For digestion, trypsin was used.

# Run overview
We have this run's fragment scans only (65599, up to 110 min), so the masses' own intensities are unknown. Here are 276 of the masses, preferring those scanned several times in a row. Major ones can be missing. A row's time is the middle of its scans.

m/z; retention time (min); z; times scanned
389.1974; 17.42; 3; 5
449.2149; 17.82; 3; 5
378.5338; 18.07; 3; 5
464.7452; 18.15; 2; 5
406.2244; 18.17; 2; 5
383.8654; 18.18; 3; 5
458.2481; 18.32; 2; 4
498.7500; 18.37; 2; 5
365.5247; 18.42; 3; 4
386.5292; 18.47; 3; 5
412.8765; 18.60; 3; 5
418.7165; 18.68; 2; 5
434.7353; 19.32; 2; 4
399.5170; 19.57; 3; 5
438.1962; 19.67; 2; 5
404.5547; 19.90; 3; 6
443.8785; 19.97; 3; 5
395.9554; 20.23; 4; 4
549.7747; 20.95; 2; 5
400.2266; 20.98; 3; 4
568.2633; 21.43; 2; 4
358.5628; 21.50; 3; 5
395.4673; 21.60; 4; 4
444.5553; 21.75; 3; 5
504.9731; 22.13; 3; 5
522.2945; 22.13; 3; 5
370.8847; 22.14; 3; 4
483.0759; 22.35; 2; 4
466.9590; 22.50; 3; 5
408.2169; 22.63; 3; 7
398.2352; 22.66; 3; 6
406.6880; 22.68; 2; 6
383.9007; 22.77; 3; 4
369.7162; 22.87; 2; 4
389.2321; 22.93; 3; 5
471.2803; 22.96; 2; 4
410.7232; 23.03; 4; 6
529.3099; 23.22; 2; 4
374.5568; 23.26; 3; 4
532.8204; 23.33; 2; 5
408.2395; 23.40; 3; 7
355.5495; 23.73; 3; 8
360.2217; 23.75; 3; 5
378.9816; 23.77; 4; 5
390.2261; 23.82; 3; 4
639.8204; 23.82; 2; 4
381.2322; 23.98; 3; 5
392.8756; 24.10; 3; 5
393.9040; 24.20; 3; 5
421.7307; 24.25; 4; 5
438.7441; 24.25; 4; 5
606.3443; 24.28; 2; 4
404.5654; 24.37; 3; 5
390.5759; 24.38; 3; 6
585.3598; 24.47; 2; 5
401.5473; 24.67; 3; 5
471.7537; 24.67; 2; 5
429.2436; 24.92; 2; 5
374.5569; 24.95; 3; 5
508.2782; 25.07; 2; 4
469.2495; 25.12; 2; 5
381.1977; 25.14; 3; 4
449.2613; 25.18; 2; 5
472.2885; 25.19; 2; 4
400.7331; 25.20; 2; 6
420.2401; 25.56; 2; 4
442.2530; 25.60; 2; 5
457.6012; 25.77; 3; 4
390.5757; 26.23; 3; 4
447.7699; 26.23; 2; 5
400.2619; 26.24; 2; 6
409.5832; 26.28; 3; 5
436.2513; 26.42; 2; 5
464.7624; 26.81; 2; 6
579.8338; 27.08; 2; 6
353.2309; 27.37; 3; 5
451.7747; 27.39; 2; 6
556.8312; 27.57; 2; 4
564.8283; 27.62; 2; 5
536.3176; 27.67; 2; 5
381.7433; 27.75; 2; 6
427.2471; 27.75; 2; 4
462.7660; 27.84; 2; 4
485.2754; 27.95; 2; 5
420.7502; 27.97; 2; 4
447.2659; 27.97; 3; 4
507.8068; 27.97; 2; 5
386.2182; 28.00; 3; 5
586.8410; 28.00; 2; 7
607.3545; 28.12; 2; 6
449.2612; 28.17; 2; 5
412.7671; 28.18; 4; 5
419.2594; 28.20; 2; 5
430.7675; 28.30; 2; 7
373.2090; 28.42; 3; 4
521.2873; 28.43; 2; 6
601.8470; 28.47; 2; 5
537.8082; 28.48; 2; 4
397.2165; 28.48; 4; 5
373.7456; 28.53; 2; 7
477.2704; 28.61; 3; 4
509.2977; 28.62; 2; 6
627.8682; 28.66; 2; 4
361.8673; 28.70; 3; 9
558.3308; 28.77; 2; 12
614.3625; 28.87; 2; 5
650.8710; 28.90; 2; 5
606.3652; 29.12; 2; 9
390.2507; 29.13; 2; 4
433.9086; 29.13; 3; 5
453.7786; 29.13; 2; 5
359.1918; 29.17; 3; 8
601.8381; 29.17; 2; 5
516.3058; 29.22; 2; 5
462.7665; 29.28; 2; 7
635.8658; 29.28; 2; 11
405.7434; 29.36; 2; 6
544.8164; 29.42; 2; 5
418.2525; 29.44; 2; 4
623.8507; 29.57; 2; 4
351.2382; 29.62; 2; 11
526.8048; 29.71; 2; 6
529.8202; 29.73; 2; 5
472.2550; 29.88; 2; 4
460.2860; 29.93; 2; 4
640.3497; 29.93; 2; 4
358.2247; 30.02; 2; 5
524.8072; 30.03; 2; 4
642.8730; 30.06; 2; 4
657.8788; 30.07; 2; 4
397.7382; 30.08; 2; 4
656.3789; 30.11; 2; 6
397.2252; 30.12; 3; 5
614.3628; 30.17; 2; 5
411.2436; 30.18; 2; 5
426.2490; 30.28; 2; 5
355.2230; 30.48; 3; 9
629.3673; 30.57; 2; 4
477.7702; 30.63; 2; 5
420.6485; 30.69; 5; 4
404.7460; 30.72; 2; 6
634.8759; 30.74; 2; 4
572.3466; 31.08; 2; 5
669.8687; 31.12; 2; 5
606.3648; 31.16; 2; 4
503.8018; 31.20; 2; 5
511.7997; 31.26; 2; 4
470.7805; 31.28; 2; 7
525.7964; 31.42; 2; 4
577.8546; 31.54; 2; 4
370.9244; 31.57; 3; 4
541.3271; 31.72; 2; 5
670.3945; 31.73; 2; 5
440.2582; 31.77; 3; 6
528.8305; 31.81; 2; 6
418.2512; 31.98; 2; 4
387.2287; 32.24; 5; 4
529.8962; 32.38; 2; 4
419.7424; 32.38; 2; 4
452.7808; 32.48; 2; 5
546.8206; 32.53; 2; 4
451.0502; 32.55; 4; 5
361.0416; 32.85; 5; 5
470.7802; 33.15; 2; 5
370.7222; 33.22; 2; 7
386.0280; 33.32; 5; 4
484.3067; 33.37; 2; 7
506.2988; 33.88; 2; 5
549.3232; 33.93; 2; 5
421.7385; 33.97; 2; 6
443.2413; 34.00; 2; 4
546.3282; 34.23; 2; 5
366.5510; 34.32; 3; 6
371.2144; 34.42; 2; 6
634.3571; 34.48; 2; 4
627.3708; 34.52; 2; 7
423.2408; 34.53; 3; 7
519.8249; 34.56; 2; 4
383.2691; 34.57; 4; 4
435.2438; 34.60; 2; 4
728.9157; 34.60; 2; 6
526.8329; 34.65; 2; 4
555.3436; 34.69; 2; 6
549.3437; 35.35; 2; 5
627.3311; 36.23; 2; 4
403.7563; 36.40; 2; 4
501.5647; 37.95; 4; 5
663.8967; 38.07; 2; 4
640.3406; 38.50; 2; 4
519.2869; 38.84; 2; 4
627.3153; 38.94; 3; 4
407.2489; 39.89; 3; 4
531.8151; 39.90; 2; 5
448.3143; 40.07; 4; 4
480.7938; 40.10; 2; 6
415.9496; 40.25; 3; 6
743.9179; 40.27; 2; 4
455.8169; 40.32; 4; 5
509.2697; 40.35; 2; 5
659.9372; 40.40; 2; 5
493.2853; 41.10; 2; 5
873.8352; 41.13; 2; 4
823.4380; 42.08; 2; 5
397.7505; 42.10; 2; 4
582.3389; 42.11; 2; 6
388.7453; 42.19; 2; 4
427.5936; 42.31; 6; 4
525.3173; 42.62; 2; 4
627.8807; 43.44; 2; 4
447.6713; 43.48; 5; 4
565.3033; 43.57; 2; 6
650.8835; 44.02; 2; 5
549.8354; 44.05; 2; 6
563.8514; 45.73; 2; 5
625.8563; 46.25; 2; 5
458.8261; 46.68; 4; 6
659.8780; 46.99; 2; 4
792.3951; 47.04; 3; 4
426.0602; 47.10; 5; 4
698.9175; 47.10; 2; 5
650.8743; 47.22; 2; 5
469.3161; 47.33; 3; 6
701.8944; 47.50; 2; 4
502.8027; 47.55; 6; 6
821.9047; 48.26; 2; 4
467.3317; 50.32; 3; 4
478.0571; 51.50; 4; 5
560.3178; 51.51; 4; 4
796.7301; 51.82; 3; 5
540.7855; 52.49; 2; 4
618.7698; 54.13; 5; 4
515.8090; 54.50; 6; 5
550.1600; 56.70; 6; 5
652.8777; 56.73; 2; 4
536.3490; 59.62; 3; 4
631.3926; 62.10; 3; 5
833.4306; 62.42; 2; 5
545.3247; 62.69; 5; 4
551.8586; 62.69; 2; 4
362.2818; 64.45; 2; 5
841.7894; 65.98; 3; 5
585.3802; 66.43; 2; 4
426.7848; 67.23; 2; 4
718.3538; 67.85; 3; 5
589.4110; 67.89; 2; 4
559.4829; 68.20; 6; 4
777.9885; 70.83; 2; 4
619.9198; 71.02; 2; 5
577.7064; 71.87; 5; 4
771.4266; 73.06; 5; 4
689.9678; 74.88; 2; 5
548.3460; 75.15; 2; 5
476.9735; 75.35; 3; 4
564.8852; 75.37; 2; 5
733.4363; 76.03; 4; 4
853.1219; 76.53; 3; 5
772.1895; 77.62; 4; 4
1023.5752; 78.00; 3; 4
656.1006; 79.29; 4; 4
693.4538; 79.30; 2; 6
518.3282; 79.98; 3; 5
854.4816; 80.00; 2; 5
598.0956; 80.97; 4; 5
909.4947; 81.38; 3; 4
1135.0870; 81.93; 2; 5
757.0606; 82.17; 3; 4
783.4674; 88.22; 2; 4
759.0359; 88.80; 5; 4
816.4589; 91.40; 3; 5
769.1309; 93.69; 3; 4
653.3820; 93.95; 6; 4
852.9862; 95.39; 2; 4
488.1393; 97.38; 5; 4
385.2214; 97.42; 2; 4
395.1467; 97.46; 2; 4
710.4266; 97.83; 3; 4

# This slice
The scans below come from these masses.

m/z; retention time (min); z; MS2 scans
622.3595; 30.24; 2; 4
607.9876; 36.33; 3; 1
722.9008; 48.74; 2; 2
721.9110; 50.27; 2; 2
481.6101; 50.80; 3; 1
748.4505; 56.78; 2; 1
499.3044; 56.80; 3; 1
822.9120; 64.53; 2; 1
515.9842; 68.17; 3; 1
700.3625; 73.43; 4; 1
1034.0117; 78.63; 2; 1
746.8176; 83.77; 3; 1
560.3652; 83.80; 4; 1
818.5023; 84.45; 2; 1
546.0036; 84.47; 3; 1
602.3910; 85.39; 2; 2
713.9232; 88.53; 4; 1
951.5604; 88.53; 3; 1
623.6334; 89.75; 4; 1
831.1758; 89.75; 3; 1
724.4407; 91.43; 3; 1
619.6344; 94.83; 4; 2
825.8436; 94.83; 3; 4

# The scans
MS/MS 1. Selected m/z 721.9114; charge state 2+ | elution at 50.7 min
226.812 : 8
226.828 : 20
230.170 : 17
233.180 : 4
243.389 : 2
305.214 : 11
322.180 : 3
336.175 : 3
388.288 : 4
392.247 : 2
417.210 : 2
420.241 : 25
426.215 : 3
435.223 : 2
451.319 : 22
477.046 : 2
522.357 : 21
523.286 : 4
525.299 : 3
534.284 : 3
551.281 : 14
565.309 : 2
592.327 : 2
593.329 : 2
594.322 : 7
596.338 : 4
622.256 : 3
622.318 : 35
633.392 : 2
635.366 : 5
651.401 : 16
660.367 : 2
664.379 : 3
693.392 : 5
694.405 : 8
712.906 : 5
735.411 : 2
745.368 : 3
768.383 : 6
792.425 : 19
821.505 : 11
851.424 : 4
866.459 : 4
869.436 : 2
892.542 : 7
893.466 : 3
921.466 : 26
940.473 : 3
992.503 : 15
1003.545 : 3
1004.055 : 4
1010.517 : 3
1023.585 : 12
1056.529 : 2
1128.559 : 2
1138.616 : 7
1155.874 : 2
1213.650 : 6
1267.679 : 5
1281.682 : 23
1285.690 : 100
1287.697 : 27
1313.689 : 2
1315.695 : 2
Ions assigned:
451.32 y1+ +K[+304.2071]
522.36 y2+ +A
651.40 y3+ +E
821.51 y5+ +VA
892.54 y6+ +A
1023.59 y7+ +M
420.24 b1+ +[+304.2071]-D
551.28 b2+ +M
622.32 b3+ +A
792.43 b5+ +VA
921.47 b6+ +E
992.50 b7+ +A
633.39 y3-H2O+
392.25 a1+
523.29 a2+
594.32 a3+
893.47 a6+
712.91 parent-H2O++
305.21 tag ion
Best hit: [+304.2071]-DMAVAEAK[+304.2071]
ID confidence: high

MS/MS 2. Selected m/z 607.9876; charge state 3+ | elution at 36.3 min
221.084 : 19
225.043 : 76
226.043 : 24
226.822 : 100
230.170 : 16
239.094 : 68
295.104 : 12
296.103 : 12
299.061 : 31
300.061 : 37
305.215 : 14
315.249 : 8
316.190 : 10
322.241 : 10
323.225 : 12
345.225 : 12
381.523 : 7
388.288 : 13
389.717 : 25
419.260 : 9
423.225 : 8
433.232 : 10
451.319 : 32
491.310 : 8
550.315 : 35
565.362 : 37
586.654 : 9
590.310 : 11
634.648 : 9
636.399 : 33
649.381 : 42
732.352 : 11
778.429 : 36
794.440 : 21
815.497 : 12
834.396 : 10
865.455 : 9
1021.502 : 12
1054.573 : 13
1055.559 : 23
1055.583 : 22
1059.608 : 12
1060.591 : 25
Ions assigned:
451.32 y1+ +K[+304.2071]
565.36 y2+ +N
636.40 y3+ +A
550.32 b3+ +[+304.2071]-SAS
649.38 b4+ +V
778.43 b5+ +E
865.46 b6+ +S
1021.50 b8-H2O+
586.65 parent-CH4SO+++
305.22 tag ion
Best hit: [+304.2071]-SASVESSSM[+15.9949]ANK[+304.2071]
ID confidence: high

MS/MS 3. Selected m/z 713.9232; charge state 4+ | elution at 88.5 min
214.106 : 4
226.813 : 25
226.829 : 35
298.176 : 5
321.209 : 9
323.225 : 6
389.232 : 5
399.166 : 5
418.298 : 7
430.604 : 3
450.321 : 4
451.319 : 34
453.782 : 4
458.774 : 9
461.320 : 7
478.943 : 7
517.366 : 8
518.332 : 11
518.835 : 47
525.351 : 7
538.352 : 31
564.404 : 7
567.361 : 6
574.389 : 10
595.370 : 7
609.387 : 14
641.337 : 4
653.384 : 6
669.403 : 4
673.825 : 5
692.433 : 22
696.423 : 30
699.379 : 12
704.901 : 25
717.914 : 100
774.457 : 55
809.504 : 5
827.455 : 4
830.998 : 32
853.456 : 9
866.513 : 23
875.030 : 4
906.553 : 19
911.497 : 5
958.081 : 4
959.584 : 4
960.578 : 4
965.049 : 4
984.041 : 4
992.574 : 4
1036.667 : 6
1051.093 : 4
Ions assigned:
451.32 y1+ +K[+304.2071]
538.35 y2+ +S
609.39 y3+ +A
696.42 y4+ +S
809.50 y5+ +I
906.55 y6+ +P
453.78 y6++
653.38 y10++
461.32 b3++ +[+304.2071]-K[+304.2071]AL
1036.67 b4+ +D
518.84 b4++
567.36 b5++ +P
717.91 b7++ +WD
774.46 b8++ +L
831.00 b9++ +L
866.51 b10++ +A
965.05 b12-H2O++
298.18 internal SPI
399.17 internal DPW
Best hit: [+304.2071]-K[+304.2071]ALDPWDLLAQSPISASK[+304.2071]
ID confidence: high

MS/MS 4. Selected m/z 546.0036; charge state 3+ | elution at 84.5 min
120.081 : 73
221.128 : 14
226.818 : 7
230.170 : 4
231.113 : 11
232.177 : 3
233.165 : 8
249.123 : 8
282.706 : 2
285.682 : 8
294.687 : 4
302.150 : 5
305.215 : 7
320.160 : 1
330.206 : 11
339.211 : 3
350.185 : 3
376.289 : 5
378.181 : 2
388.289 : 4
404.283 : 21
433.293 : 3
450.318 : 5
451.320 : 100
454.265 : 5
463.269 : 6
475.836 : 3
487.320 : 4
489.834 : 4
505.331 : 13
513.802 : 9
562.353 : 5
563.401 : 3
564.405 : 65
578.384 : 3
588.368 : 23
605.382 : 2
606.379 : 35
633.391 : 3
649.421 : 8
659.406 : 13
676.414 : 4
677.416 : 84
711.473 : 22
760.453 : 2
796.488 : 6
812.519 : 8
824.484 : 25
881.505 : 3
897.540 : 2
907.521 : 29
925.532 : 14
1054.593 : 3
Ions assigned:
451.32 y1+ +K[+304.2071]
564.41 y2+ +I
282.71 y2++
711.47 y3+ +F
812.52 y4+ +T
404.28 b1+ +[+304.2071]-V
505.33 b2+ +T
606.38 b3+ +T
677.42 b4+ +A
824.48 b5+ +F
925.53 b6+ +T
487.32 b2-H2O+
588.37 b3-H2O+
659.41 b4-H2O+
907.52 b6-H2O+
1054.59 b7-H2O+
376.29 a1+
578.38 a3+
649.42 a4+
796.49 a5+
897.54 a6+
221.13 internal FT-CO
231.11 internal FT-H2O
249.12 internal FT
302.15 internal TAF-H2O
320.16 internal TAF
120.08 imm. F
305.22 tag ion
Best hit: [+304.2071]-VTTAFTFIK[+304.2071]
ID confidence: high

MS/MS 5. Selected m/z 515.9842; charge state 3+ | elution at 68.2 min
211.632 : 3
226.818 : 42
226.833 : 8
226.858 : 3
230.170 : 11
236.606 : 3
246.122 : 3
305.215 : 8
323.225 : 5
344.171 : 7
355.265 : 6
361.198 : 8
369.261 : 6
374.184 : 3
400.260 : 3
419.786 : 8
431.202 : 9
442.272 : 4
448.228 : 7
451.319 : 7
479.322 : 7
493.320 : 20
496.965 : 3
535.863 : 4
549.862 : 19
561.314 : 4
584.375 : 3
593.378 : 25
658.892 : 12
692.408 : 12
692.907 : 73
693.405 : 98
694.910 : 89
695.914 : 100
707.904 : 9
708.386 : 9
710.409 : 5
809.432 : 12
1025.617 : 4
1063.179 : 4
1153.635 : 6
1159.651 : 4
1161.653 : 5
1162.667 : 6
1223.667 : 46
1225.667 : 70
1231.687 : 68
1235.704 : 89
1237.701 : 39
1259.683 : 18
Ions assigned:
361.20 y2+ +WR
448.23 y3+ +S
561.31 y4+ +L
708.39 y5+ +F
809.43 y6+ +T
369.26 b1++ +[+304.2071]-K[+304.2071]
419.79 b2++ +T
493.32 b3++ +F
549.86 b4++ +L
593.38 b5++ +S
344.17 y2-NH3+
431.20 y3-NH3+
584.38 b5-H2O++
305.22 tag ion
Best hit: [+304.2071]-K[+304.2071]TFLSWR
ID confidence: fairly high

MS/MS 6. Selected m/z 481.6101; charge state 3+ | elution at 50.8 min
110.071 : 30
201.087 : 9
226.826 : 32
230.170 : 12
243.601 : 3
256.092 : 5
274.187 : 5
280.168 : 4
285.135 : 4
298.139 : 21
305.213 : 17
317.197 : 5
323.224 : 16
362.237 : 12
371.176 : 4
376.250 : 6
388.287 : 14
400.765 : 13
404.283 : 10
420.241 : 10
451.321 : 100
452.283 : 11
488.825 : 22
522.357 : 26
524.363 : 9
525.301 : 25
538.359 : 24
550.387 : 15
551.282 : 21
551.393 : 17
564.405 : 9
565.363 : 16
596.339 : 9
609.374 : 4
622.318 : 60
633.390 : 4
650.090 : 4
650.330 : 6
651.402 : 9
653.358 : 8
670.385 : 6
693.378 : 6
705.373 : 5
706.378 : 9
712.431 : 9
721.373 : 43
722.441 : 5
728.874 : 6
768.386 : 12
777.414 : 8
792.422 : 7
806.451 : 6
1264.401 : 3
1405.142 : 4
The same neutral mass as scan 1, at another charge and at about the same time. The peaks in common include that scan's b1+, b2+, b3+, b5+, y1+, y2+ and y3+.
Ions assigned:
451.32 y1+ +K[+304.2071]
522.36 y2+ +A
651.40 y3+ +E
722.44 y4+ +A
420.24 b1+ +[+304.2071]-D
551.28 b2+ +M
622.32 b3+ +A
792.42 b5+ +VA
633.39 y3-H2O+
317.20 y3-H2O++
305.21 tag ion
Best hit: [+304.2071]-DMAVAEAK[+304.2071]
ID confidence: high

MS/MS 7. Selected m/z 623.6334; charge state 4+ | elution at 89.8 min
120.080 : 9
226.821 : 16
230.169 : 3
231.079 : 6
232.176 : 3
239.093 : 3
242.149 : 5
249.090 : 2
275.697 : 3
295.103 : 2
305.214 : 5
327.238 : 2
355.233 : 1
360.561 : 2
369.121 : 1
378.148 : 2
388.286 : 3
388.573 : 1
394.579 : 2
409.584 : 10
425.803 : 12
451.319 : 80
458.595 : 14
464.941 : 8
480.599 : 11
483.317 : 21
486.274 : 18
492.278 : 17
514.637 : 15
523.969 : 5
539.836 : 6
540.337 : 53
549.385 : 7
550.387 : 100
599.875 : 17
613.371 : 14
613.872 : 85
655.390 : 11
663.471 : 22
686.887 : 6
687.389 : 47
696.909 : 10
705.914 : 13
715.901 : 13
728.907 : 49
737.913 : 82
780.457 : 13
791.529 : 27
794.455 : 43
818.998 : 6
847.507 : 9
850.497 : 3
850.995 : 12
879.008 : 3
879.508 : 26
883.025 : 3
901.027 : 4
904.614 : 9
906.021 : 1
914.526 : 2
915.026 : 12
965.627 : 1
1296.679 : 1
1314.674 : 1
Ions assigned:
451.32 y1+ +K[+304.2071]
550.39 y2+ +V
275.70 y2++
663.47 y3+ +I
791.53 y5+ +GA
904.61 y6+ +L
425.80 b2++ +[+304.2071]-LK[+304.2071]
965.63 b3+ +D
483.32 b3++
540.34 b4++ +N
613.87 b5++ +F
687.39 b6++ +M[+15.9949]
737.91 b7++ +T
794.46 b8++ +L
851.00 b9++ +L
879.51 b10++ +G
915.03 b11++ +A
728.91 b7-H2O++
906.02 b11-H2O++
231.08 internal M[+15.9949]T-H2O
242.15 internal LGA
249.09 internal M[+15.9949]T
355.23 internal LLGA
120.08 imm. F
305.21 tag ion
Best hit: [+304.2071]-LK[+304.2071]DNFM[+15.9949]TLLGAIVK[+304.2071]
ID confidence: high

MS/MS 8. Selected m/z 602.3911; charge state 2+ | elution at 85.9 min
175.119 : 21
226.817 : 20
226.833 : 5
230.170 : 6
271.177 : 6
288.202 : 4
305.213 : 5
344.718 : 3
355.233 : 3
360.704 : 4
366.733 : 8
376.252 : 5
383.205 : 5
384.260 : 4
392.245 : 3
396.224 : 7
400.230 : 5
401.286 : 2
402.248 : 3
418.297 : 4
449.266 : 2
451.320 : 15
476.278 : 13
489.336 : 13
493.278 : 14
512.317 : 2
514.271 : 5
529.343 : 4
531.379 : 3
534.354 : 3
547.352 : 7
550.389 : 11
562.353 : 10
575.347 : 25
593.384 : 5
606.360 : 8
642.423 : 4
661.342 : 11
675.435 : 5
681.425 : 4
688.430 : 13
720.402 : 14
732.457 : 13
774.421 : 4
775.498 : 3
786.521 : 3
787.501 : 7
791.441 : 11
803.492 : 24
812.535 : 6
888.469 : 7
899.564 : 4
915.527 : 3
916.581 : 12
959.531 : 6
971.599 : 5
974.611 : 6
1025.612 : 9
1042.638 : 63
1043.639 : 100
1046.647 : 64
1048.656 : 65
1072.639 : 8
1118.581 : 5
Ions assigned:
175.12 y1+ +R
288.20 y2+ +L
401.29 y3+ +L
529.34 y5+ +GA
642.42 y6+ +L
812.54 y8+ +GL
392.25 b1+ +[+304.2071]-S
449.27 b2+ +G
562.35 b3+ +L
675.44 b4+ +L
732.46 b5+ +G
803.49 b6+ +A
916.58 b7+ +L
271.18 y2-NH3+
384.26 y3-NH3+
512.32 y5-NH3+
534.35 a3+
775.50 a6+
593.38 parent-H2O++
305.21 tag ion
Best hit: [+304.2071]-SGLLGALLR
ID confidence: high
Looks chimeric with: [+304.2071]-GMINAVSFMVK[+304.2071] (3+), giving y1+ 451.32, b2+ 493.28, y2+ 550.39, b3+ 606.36, y3+ 681.43, b4+ 720.40, b5+ 791.44, y5+ 915.53

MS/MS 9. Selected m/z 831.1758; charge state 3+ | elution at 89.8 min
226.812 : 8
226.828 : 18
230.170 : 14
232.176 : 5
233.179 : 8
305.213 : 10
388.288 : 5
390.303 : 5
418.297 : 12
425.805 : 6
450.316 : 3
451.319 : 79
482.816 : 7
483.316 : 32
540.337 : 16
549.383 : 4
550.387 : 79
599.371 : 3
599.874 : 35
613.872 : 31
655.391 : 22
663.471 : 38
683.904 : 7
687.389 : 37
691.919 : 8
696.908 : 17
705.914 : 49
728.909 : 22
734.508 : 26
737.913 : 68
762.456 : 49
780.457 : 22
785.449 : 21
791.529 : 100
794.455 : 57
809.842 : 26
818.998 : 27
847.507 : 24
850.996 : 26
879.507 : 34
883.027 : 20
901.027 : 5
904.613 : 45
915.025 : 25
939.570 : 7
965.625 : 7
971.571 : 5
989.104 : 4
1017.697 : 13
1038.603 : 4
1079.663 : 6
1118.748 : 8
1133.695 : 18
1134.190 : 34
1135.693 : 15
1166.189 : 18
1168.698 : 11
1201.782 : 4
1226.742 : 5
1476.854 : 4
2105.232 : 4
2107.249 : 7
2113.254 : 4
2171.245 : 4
Same neutral mass as scan 7, at another charge and at about the same time. Recurring here: scan 7's b9++, b10++, b11++, y1+, y2+, y3+, y5+ and y6+.
Ions assigned:
451.32 y1+ +K[+304.2071]
550.39 y2+ +V
663.47 y3+ +I
734.51 y4+ +A
791.53 y5+ +G
904.61 y6+ +L
1017.70 y7+ +L
1118.75 y8+ +T
418.30 b1+ +[+304.2071]-L
425.81 b2++ +K[+304.2071]
965.63 b3+ +D
483.32 b3++
1079.66 b4+ +N
540.34 b4++
1226.74 b5+ +F
613.87 b5++
687.39 b6++ +M[+15.9949]
737.91 b7++ +T
794.46 b8++ +L
851.00 b9++ +L
879.51 b10++ +G
915.03 b11++ +A
971.57 b12++ +I
1201.78 y9-CH4SO+
728.91 b7-H2O++
785.45 b8-H2O++
390.30 a1+
809.84 parent-CH4SO+++
305.21 tag ion
Best hit: [+304.2071]-LK[+304.2071]DNFM[+15.9949]TLLGAIVK[+304.2071]
ID confidence: high

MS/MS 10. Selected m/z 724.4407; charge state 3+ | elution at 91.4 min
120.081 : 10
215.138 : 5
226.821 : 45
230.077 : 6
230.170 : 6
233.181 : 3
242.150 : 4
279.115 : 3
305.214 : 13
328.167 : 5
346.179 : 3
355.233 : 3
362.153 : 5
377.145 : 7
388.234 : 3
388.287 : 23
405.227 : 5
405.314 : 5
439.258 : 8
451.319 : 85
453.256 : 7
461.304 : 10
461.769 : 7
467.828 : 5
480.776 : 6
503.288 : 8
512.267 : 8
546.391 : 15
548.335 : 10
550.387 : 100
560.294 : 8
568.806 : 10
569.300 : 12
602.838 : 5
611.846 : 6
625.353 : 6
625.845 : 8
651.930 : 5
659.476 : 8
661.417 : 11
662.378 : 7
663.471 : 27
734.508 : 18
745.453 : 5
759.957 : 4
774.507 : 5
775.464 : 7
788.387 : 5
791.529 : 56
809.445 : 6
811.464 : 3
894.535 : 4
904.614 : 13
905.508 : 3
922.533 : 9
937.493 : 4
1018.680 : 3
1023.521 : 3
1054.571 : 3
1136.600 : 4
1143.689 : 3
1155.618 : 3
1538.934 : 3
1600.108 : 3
Against scan 7, the neutral mass is about 320.20 Da lighter. Recurring here: scan 7's y1+, y2+, y3+, y5+ and y6+.
Ions assigned:
451.32 y1+ +K[+304.2071]
550.39 y2+ +V
663.47 y3+ +I
734.51 y4+ +A
791.53 y5+ +G
904.61 y6+ +L
546.39 b2+ +LK[+304.2071]
661.42 b3+ +D
775.46 b4+ +N
388.23 b4++
922.53 b5+ +F
461.77 b5++
811.46 b12++
774.51 y5-NH3+
905.51 b5-NH3+
453.26 b5-NH3++
1136.60 b7-H2O+
568.81 b7-H2O++
569.30 b7-NH3++
625.35 b8-H2O++
625.85 b8-NH3++
894.54 a5+
215.14 internal TL
230.08 internal DN
242.15 internal LGA
279.12 internal FM
328.17 internal MTL-H2O
346.18 internal MTL
355.23 internal LLGA
377.15 internal DNF
548.34 internal K[+304.2071]D
662.38 internal K[+304.2071]DN
809.45 internal K[+304.2071]DNF
120.08 imm. F
305.21 tag ion
Best hit: LK[+304.2071]DNFMTLLGAIVK[+304.2071]
ID confidence: high

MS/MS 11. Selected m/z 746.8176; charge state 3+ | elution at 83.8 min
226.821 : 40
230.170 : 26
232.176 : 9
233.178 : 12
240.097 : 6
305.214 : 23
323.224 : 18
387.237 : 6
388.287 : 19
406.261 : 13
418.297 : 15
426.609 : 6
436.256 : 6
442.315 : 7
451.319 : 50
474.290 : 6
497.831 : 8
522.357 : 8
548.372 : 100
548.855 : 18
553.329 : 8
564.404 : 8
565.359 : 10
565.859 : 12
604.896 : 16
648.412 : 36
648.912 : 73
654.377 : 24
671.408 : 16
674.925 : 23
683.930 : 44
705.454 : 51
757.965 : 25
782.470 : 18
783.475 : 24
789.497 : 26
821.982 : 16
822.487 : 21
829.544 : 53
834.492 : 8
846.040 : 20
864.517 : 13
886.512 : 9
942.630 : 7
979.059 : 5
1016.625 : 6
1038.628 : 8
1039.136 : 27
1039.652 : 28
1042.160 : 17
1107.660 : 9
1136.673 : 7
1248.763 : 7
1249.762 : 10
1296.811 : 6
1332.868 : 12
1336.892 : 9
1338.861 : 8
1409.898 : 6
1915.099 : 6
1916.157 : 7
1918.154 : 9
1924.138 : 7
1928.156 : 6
Ions assigned:
451.32 y1+ +K[+304.2071]
548.37 y2+ +P
829.54 y5+ +PAL
942.63 y6+ +L
406.26 b1+ +[+304.2071]-T
553.33 b2+ +F
654.38 b3+ +T
864.52 b5+ +PI
1296.81 b6+ +K[+304.2071]
648.91 b6++
1409.90 b7+ +L
705.45 b7++
789.50 b9++ +PA
846.04 b10++ +L
305.21 tag ion
Best hit: [+304.2071]-TFTPIK[+304.2071]LPALPK[+304.2071]
ID confidence: high

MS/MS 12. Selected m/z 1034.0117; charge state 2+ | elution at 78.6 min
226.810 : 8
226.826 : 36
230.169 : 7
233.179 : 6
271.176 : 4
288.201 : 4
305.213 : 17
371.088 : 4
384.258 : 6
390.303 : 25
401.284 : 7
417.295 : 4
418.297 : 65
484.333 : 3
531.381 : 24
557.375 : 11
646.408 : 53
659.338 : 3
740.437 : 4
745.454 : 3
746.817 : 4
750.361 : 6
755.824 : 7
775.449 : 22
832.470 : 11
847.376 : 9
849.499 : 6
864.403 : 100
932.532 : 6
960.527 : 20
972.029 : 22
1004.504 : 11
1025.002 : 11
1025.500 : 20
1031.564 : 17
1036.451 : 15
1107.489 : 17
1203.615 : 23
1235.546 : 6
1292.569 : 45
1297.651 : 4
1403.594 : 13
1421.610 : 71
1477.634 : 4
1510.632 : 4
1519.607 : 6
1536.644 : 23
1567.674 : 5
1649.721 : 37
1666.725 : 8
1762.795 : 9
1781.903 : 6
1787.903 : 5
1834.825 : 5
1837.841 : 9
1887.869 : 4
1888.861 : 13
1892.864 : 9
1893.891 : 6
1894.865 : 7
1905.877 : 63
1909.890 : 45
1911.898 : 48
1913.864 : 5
Ions assigned: none made
Best hit: none found

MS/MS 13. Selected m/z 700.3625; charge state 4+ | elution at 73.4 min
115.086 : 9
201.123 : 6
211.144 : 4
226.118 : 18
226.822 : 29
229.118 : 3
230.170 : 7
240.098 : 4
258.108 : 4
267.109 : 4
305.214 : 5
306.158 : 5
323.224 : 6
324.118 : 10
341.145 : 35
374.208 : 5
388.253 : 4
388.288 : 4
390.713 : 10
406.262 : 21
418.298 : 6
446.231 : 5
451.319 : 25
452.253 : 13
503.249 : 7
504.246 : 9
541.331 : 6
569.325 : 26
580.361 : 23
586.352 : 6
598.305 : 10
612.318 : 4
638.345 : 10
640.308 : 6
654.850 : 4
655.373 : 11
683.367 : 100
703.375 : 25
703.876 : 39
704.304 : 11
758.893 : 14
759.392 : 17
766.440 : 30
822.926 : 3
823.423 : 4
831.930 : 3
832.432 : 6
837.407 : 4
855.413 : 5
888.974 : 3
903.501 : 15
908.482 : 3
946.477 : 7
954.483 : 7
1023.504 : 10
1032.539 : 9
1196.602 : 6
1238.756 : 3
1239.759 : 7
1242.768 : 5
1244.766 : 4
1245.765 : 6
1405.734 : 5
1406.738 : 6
Ions assigned:
451.32 y1+ +K[+304.2071]
580.36 y2+ +E
766.44 y3+ +W
903.50 y4+ +H
452.25 y4++
1032.54 y5+ +E
598.31 y6++ +Y
654.85 y7++ +L
1405.73 y8+ +P
703.38 y8++
831.93 y10++ +EQ
406.26 b1+ +[+304.2071]-T
569.33 b2+ +Y
683.37 b3+ +N
908.48 b5+ +PQ
1023.50 b6+ +D
758.89 y9-NH3++
822.93 y10-H2O++
541.33 a2+
655.37 a3+
201.12 internal DI-CO
211.14 internal PL
226.12 internal PQ
229.12 internal DI
240.10 internal EQ-H2O
258.11 internal EQ
267.11 internal EH
341.15 internal PQD
374.21 internal PLY
503.25 internal PLYE
640.31 internal PLYEH
305.21 tag ion
703.88 y8++ isotope
759.39 y9-NH3++ isotope
823.42 y10-H2O++ isotope
832.43 y10++ isotope
1406.74 y8+ isotope
Best hit: [+304.2071]-TYNPQDIEQPLYEHWEK[+304.2071]
ID confidence: high

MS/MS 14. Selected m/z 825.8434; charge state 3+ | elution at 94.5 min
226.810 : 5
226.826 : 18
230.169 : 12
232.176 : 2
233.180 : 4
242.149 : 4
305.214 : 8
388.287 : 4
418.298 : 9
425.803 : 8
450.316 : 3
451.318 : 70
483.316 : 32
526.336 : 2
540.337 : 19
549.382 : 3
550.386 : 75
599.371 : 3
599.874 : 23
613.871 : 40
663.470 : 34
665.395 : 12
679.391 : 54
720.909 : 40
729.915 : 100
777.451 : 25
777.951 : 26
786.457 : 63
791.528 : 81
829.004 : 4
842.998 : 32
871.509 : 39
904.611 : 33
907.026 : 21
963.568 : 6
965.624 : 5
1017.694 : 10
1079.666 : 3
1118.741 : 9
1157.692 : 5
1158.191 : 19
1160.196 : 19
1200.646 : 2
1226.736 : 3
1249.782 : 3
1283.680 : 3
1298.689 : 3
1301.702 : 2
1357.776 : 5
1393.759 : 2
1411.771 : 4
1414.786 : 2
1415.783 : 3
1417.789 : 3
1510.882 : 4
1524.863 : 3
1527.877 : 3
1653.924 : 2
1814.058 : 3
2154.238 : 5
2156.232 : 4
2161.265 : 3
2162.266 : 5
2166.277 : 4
Against scan 10, this peptide measures about 304.21 Da heavier. Recurring here: scan 10's y1+, y2+, y3+, y5+ and y6+. Moved by the same mass, divided by the ion's charge: scan 10's b3+ to 965.62, b4+ to 1079.67, b4++ to 540.34, b5+ to 1226.74, b5++ to 613.87.
Ions assigned:
451.32 y1+ +K[+304.2071]
550.39 y2+ +V
663.47 y3+ +I
791.53 y5+ +GA
904.61 y6+ +L
1017.69 y7+ +L
1118.74 y8+ +T
1249.78 y9+ +M
1510.88 y11+ +NF
418.30 b1+ +[+304.2071]-L
425.80 b2++ +K[+304.2071]
965.62 b3+ +D
483.32 b3++
1079.67 b4+ +N
540.34 b4++
1226.74 b5+ +F
613.87 b5++
1357.78 b6+ +M
679.39 b6++
729.92 b7++ +T
786.46 b8++ +L
843.00 b9++ +L
871.51 b10++ +G
907.03 b11++ +A
963.57 b12++ +I
720.91 b7-H2O++
777.45 b8-H2O++
242.15 internal LGA
305.21 tag ion
777.95 b8-H2O++ isotope
Best hit: [+304.2071]-LK[+304.2071]DNFMTLLGAIVK[+304.2071]
ID confidence: high

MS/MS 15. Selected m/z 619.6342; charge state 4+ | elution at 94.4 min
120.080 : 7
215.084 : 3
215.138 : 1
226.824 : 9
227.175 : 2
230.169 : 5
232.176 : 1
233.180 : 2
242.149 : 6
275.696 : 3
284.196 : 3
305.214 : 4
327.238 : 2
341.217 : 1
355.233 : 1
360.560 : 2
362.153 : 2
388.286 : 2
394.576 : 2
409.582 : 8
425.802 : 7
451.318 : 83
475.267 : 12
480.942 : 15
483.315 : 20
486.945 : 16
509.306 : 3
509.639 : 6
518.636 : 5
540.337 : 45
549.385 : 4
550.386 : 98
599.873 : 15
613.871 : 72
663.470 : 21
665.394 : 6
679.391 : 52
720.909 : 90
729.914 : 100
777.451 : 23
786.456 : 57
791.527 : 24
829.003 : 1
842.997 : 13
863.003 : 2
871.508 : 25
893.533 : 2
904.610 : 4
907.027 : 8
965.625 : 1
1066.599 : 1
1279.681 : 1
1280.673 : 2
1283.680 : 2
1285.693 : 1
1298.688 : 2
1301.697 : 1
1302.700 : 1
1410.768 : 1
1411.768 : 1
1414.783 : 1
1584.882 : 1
Same neutral mass as scan 14, in a different charge state and at about the same time. Shared peaks include scan 14's b9++, b10++, b11++, y1+, y2+, y3+, y5+ and y6+.
Ions assigned:
451.32 y1+ +K[+304.2071]
550.39 y2+ +V
275.70 y2++
663.47 y3+ +I
791.53 y5+ +GA
904.61 y6+ +L
425.80 b2++ +[+304.2071]-LK[+304.2071]
965.63 b3+ +D
483.32 b3++
540.34 b4++ +N
613.87 b5++ +F
679.39 b6++ +M
729.91 b7++ +T
786.46 b8++ +L
843.00 b9++ +L
871.51 b10++ +G
907.03 b11++ +A
720.91 b7-H2O++
777.45 b8-H2O++
863.00 b10-NH3++
215.14 internal TL
227.18 internal LL
242.15 internal LGA
284.20 internal LLG
341.22 internal GAIV
355.23 internal LLGA
120.08 imm. F
305.21 tag ion
Best hit: [+304.2071]-LK[+304.2071]DNFMTLLGAIVK[+304.2071]
ID confidence: high

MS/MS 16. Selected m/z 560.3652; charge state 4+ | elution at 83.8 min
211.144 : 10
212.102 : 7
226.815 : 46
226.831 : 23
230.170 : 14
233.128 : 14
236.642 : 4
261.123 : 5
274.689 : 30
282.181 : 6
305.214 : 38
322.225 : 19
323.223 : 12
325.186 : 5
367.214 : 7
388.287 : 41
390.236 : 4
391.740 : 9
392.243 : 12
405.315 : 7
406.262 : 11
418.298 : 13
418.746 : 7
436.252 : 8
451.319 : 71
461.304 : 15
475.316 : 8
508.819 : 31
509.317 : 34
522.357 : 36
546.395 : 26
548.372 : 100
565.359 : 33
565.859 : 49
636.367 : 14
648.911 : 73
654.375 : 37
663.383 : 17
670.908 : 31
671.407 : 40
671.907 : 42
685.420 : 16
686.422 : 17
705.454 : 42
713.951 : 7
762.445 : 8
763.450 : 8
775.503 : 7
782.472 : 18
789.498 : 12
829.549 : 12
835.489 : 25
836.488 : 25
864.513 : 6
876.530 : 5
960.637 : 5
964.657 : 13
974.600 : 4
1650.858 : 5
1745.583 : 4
The same neutral mass as scan 11, at another charge and at about the same time. Shared peaks include that scan's b3+, b5+, b6++, b7++, b9++, y1+, y2+ and y5+.
Ions assigned:
451.32 y1+ +K[+304.2071]
548.37 y2+ +P
274.69 y2++
829.55 y5+ +PAL
406.26 b1+ +[+304.2071]-T
654.38 b3+ +FT
864.51 b5+ +PI
648.91 b6++ +K[+304.2071]
705.45 b7++ +L
789.50 b9++ +PA
636.37 b3-H2O+
282.18 internal LPA
305.21 tag ion
Best hit: [+304.2071]-TFTPIK[+304.2071]LPALPK[+304.2071]
ID confidence: high

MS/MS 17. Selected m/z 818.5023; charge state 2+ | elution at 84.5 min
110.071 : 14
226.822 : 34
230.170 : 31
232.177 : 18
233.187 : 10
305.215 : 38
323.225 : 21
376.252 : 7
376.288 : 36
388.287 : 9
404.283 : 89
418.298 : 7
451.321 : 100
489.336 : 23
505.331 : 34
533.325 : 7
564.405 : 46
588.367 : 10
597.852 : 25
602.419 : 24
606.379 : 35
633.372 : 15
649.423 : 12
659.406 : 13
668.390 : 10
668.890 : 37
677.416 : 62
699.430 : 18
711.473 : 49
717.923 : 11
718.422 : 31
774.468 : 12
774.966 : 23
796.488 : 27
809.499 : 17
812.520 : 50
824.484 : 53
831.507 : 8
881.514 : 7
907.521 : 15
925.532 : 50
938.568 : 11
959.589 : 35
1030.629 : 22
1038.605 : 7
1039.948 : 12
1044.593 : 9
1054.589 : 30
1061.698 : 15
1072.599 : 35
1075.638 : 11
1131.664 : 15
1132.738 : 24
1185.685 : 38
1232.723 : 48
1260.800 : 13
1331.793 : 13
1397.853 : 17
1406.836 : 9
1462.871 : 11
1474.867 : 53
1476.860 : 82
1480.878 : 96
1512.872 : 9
The same neutral mass as scan 4, at another charge and at about the same time. The peaks in common include that scan's b3+, b4+, b5+, b6+, y1+, y2+, y3+ and y4+.
Ions assigned:
451.32 y1+ +K[+304.2071]
564.41 y2+ +I
711.47 y3+ +F
812.52 y4+ +T
959.59 y5+ +F
1030.63 y6+ +A
1131.66 y7+ +T
1232.72 y8+ +T
404.28 b1+ +[+304.2071]-V
505.33 b2+ +T
606.38 b3+ +T
677.42 b4+ +A
824.48 b5+ +F
925.53 b6+ +T
1072.60 b7+ +F
1185.69 b8+ +I
588.37 b3-H2O+
659.41 b4-H2O+
907.52 b6-H2O+
1054.59 b7-H2O+
376.29 a1+
649.42 a4+
796.49 a5+
809.50 parent-H2O++
305.22 tag ion
Best hit: [+304.2071]-VTTAFTFIK[+304.2071]
ID confidence: high

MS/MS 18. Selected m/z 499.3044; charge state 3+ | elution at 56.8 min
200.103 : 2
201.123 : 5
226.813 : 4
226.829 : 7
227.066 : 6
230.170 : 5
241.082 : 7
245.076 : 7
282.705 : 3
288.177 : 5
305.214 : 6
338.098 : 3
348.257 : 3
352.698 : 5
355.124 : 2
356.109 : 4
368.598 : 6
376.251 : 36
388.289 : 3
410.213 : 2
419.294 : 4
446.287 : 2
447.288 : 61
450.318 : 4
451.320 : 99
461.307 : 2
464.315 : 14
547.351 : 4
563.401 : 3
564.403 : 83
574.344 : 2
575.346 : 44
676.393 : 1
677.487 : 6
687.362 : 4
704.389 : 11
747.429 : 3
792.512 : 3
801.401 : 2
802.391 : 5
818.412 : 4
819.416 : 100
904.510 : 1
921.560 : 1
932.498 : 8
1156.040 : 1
Ions assigned:
451.32 y1+ +K[+304.2071]
564.40 y2+ +L
282.71 y2++
677.49 y3+ +I
792.51 y4+ +D
921.56 y5+ +E
376.25 b1+ +[+304.2071]-A
447.29 b2+ +A
575.35 b3+ +Q
704.39 b4+ +E
819.42 b5+ +D
932.50 b6+ +I
687.36 b4-NH3+
801.40 b5-H2O+
802.39 b5-NH3+
348.26 a1+
419.29 a2+
547.35 a3+
676.39 a4+
904.51 a6+
200.10 internal AQ
227.07 internal ED-H2O
245.08 internal ED
305.21 tag ion
Best hit: [+304.2071]-AAQEDILK[+304.2071]
ID confidence: high

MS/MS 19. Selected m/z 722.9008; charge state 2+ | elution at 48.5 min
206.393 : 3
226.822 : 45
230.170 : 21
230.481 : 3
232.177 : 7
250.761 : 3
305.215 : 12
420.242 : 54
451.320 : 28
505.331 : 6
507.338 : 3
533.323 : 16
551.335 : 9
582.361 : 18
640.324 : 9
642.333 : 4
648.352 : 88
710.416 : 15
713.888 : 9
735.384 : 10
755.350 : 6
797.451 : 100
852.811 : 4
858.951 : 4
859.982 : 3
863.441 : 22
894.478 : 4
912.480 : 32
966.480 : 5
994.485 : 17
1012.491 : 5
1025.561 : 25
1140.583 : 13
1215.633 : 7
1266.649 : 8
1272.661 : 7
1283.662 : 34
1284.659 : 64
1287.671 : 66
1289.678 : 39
Ions assigned:
451.32 y1+ +K[+304.2071]
582.36 y2+ +M
710.42 y3+ +Q
797.45 y4+ +S
912.48 y5+ +N[+0.9840]
1025.56 y6+ +L
420.24 b1+ +[+304.2071]-D
533.32 b2+ +L
648.35 b3+ +N[+0.9840]
735.38 b4+ +S
863.44 b5+ +Q
994.49 b6+ +M
505.33 a2+
305.22 tag ion
Best hit: [+304.2071]-DLN[+0.9840]SQMK[+304.2071]
ID confidence: high

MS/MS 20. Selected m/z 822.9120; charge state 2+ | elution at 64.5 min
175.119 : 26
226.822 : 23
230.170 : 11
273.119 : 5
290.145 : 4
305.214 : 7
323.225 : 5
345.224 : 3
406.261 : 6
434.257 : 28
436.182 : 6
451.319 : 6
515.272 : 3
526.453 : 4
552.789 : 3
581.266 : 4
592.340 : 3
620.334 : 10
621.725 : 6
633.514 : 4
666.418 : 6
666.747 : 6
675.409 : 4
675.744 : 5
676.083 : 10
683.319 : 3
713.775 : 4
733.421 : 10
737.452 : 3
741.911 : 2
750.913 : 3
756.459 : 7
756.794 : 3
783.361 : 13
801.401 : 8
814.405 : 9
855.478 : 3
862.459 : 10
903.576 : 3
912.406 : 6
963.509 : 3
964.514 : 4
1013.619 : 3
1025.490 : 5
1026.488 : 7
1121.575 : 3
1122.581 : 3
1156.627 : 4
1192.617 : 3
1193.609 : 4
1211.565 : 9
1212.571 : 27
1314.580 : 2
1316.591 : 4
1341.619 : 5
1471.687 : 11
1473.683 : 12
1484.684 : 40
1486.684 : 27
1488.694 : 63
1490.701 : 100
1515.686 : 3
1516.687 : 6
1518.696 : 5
Ions assigned:
175.12 y1+ +R
290.15 y2+ +D
581.27 y5+ +GAY
783.36 y7+ +TT
912.41 y8+ +E
1025.49 y9+ +L
1211.57 y10+ +W
434.26 b1+ +[+304.2071]-E
620.33 b2+ +W
733.42 b3+ +L
862.46 b4+ +E
963.51 b5+ +T
1121.58 b7+ +TG
1192.62 b8+ +A
273.12 y2-NH3+
436.18 y3-NH3+
406.26 a1+
592.34 a2+
814.41 parent-NH3++
305.21 tag ion
964.51 b5+ isotope
1122.58 b7+ isotope
Best hit: [+304.2071]-EWLETTGAYDR
ID confidence: high

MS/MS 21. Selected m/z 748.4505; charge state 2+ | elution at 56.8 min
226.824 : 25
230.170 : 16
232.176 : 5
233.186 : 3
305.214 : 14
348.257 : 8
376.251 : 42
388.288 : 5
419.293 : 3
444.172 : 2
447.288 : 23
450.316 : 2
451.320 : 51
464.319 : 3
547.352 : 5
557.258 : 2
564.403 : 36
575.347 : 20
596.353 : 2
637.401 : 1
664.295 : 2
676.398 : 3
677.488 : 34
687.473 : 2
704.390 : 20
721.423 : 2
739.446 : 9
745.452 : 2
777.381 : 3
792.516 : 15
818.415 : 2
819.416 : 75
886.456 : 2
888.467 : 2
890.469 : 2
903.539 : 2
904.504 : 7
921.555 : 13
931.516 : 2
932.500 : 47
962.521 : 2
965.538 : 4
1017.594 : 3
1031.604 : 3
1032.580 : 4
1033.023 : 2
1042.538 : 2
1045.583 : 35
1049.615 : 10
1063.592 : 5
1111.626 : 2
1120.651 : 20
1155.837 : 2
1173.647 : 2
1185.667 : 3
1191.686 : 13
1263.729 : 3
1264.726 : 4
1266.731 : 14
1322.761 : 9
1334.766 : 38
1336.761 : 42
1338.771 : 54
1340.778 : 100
Same neutral mass as scan 18, in a different charge state and at about the same time. Shared peaks include that scan's b4+, b5+, b6+, y1+, y2+, y3+, y4+ and y5+.
Ions assigned:
451.32 y1+ +K[+304.2071]
564.40 y2+ +L
677.49 y3+ +I
792.52 y4+ +D
921.56 y5+ +E
1049.62 y6+ +Q
1120.65 y7+ +A
376.25 b1+ +[+304.2071]-A
447.29 b2+ +A
575.35 b3+ +Q
704.39 b4+ +E
819.42 b5+ +D
932.50 b6+ +I
1045.58 b7+ +L
903.54 y5-H2O+
1031.60 y6-H2O+
1032.58 y6-NH3+
348.26 a1+
419.29 a2+
547.35 a3+
676.40 a4+
904.50 a6+
1017.59 a7+
739.45 parent-H2O++
444.17 internal AQED
305.21 tag ion
Best hit: [+304.2071]-AAQEDILK[+304.2071]
ID confidence: high

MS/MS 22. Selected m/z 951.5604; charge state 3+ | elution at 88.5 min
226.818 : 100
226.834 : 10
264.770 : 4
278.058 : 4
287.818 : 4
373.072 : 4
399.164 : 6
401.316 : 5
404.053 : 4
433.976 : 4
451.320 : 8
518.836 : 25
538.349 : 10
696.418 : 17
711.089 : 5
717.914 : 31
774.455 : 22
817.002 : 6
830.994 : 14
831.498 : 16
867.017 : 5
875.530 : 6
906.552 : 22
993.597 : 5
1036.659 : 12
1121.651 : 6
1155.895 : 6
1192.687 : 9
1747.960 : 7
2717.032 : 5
Same neutral mass as scan 3, at another charge and at about the same time. Recurring here: scan 3's b4++, b7++, b8++, b9++, y1+, y2+, y4+ and y6+.
Ions assigned:
451.32 y1+ +K[+304.2071]
538.35 y2+ +S
696.42 y4+ +SA
906.55 y6+ +PI
993.60 y7+ +S
1121.65 y8+ +Q
1192.69 y9+ +A
1036.66 b4+
518.84 b4++
717.91 b7++ +PWD
774.46 b8++ +L
830.99 b9++ +L
399.16 internal DPW
831.50 b9++ isotope
Best hit: [+304.2071]-K[+304.2071]ALDPWDLLAQSPISASK[+304.2071]
ID confidence: high

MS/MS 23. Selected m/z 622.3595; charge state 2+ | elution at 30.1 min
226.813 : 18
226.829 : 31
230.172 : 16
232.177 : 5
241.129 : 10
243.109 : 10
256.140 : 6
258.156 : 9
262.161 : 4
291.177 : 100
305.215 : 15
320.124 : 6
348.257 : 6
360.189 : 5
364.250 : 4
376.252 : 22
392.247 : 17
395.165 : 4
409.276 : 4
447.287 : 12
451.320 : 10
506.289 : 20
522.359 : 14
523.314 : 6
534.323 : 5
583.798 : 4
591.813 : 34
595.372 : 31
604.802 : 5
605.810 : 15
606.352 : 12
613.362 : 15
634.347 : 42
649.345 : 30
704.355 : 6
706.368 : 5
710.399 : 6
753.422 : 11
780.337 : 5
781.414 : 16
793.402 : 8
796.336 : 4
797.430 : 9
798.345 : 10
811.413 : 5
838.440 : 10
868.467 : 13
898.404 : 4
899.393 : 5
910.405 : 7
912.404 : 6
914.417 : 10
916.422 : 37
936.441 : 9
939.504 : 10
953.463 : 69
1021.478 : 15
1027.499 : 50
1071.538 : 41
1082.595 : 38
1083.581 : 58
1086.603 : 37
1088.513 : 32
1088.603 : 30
Ions assigned:
451.32 y1+ +K[+304.2071]
595.37 y3+ +GS
710.40 y4+ +D
797.43 y5+ +S
868.47 y6+ +A
376.25 b1+ +[+304.2071]-A
447.29 b2+ +A
534.32 b3+ +S
649.35 b4+ +D
706.37 b5+ +G
793.40 b6+ +S
348.26 a1+
305.22 tag ion
Best hit: [+304.2071]-AASDGSK[+304.2071]
ID confidence: high

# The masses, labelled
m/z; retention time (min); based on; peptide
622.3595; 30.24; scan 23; [+304.2071]-AASDGSK[+304.2071]
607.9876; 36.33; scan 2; [+304.2071]-SASVESSSM[+15.9949]ANK[+304.2071]
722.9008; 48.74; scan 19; [+304.2071]-DLN[+0.9840]SQMK[+304.2071]
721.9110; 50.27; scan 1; [+304.2071]-DMAVAEAK[+304.2071]
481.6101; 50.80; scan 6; [+304.2071]-DMAVAEAK[+304.2071]
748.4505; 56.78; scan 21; [+304.2071]-AAQEDILK[+304.2071]
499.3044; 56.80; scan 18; [+304.2071]-AAQEDILK[+304.2071]
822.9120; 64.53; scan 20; [+304.2071]-EWLETTGAYDR
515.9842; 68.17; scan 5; [+304.2071]-K[+304.2071]TFLSWR
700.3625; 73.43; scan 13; [+304.2071]-TYNPQDIEQPLYEHWEK[+304.2071]
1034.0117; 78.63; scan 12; unlabelled
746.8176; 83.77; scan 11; [+304.2071]-TFTPIK[+304.2071]LPALPK[+304.2071]
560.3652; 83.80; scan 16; [+304.2071]-TFTPIK[+304.2071]LPALPK[+304.2071]
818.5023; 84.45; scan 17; [+304.2071]-VTTAFTFIK[+304.2071]
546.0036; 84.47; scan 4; [+304.2071]-VTTAFTFIK[+304.2071]
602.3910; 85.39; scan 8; [+304.2071]-SGLLGALLR
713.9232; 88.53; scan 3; [+304.2071]-K[+304.2071]ALDPWDLLAQSPISASK[+304.2071]
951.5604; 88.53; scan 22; [+304.2071]-K[+304.2071]ALDPWDLLAQSPISASK[+304.2071]
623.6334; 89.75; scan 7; [+304.2071]-LK[+304.2071]DNFM[+15.9949]TLLGAIVK[+304.2071]
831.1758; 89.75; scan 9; [+304.2071]-LK[+304.2071]DNFM[+15.9949]TLLGAIVK[+304.2071]
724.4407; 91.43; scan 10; LK[+304.2071]DNFMTLLGAIVK[+304.2071]
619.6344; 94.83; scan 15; [+304.2071]-LK[+304.2071]DNFMTLLGAIVK[+304.2071]
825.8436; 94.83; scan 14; [+304.2071]-LK[+304.2071]DNFMTLLGAIVK[+304.2071]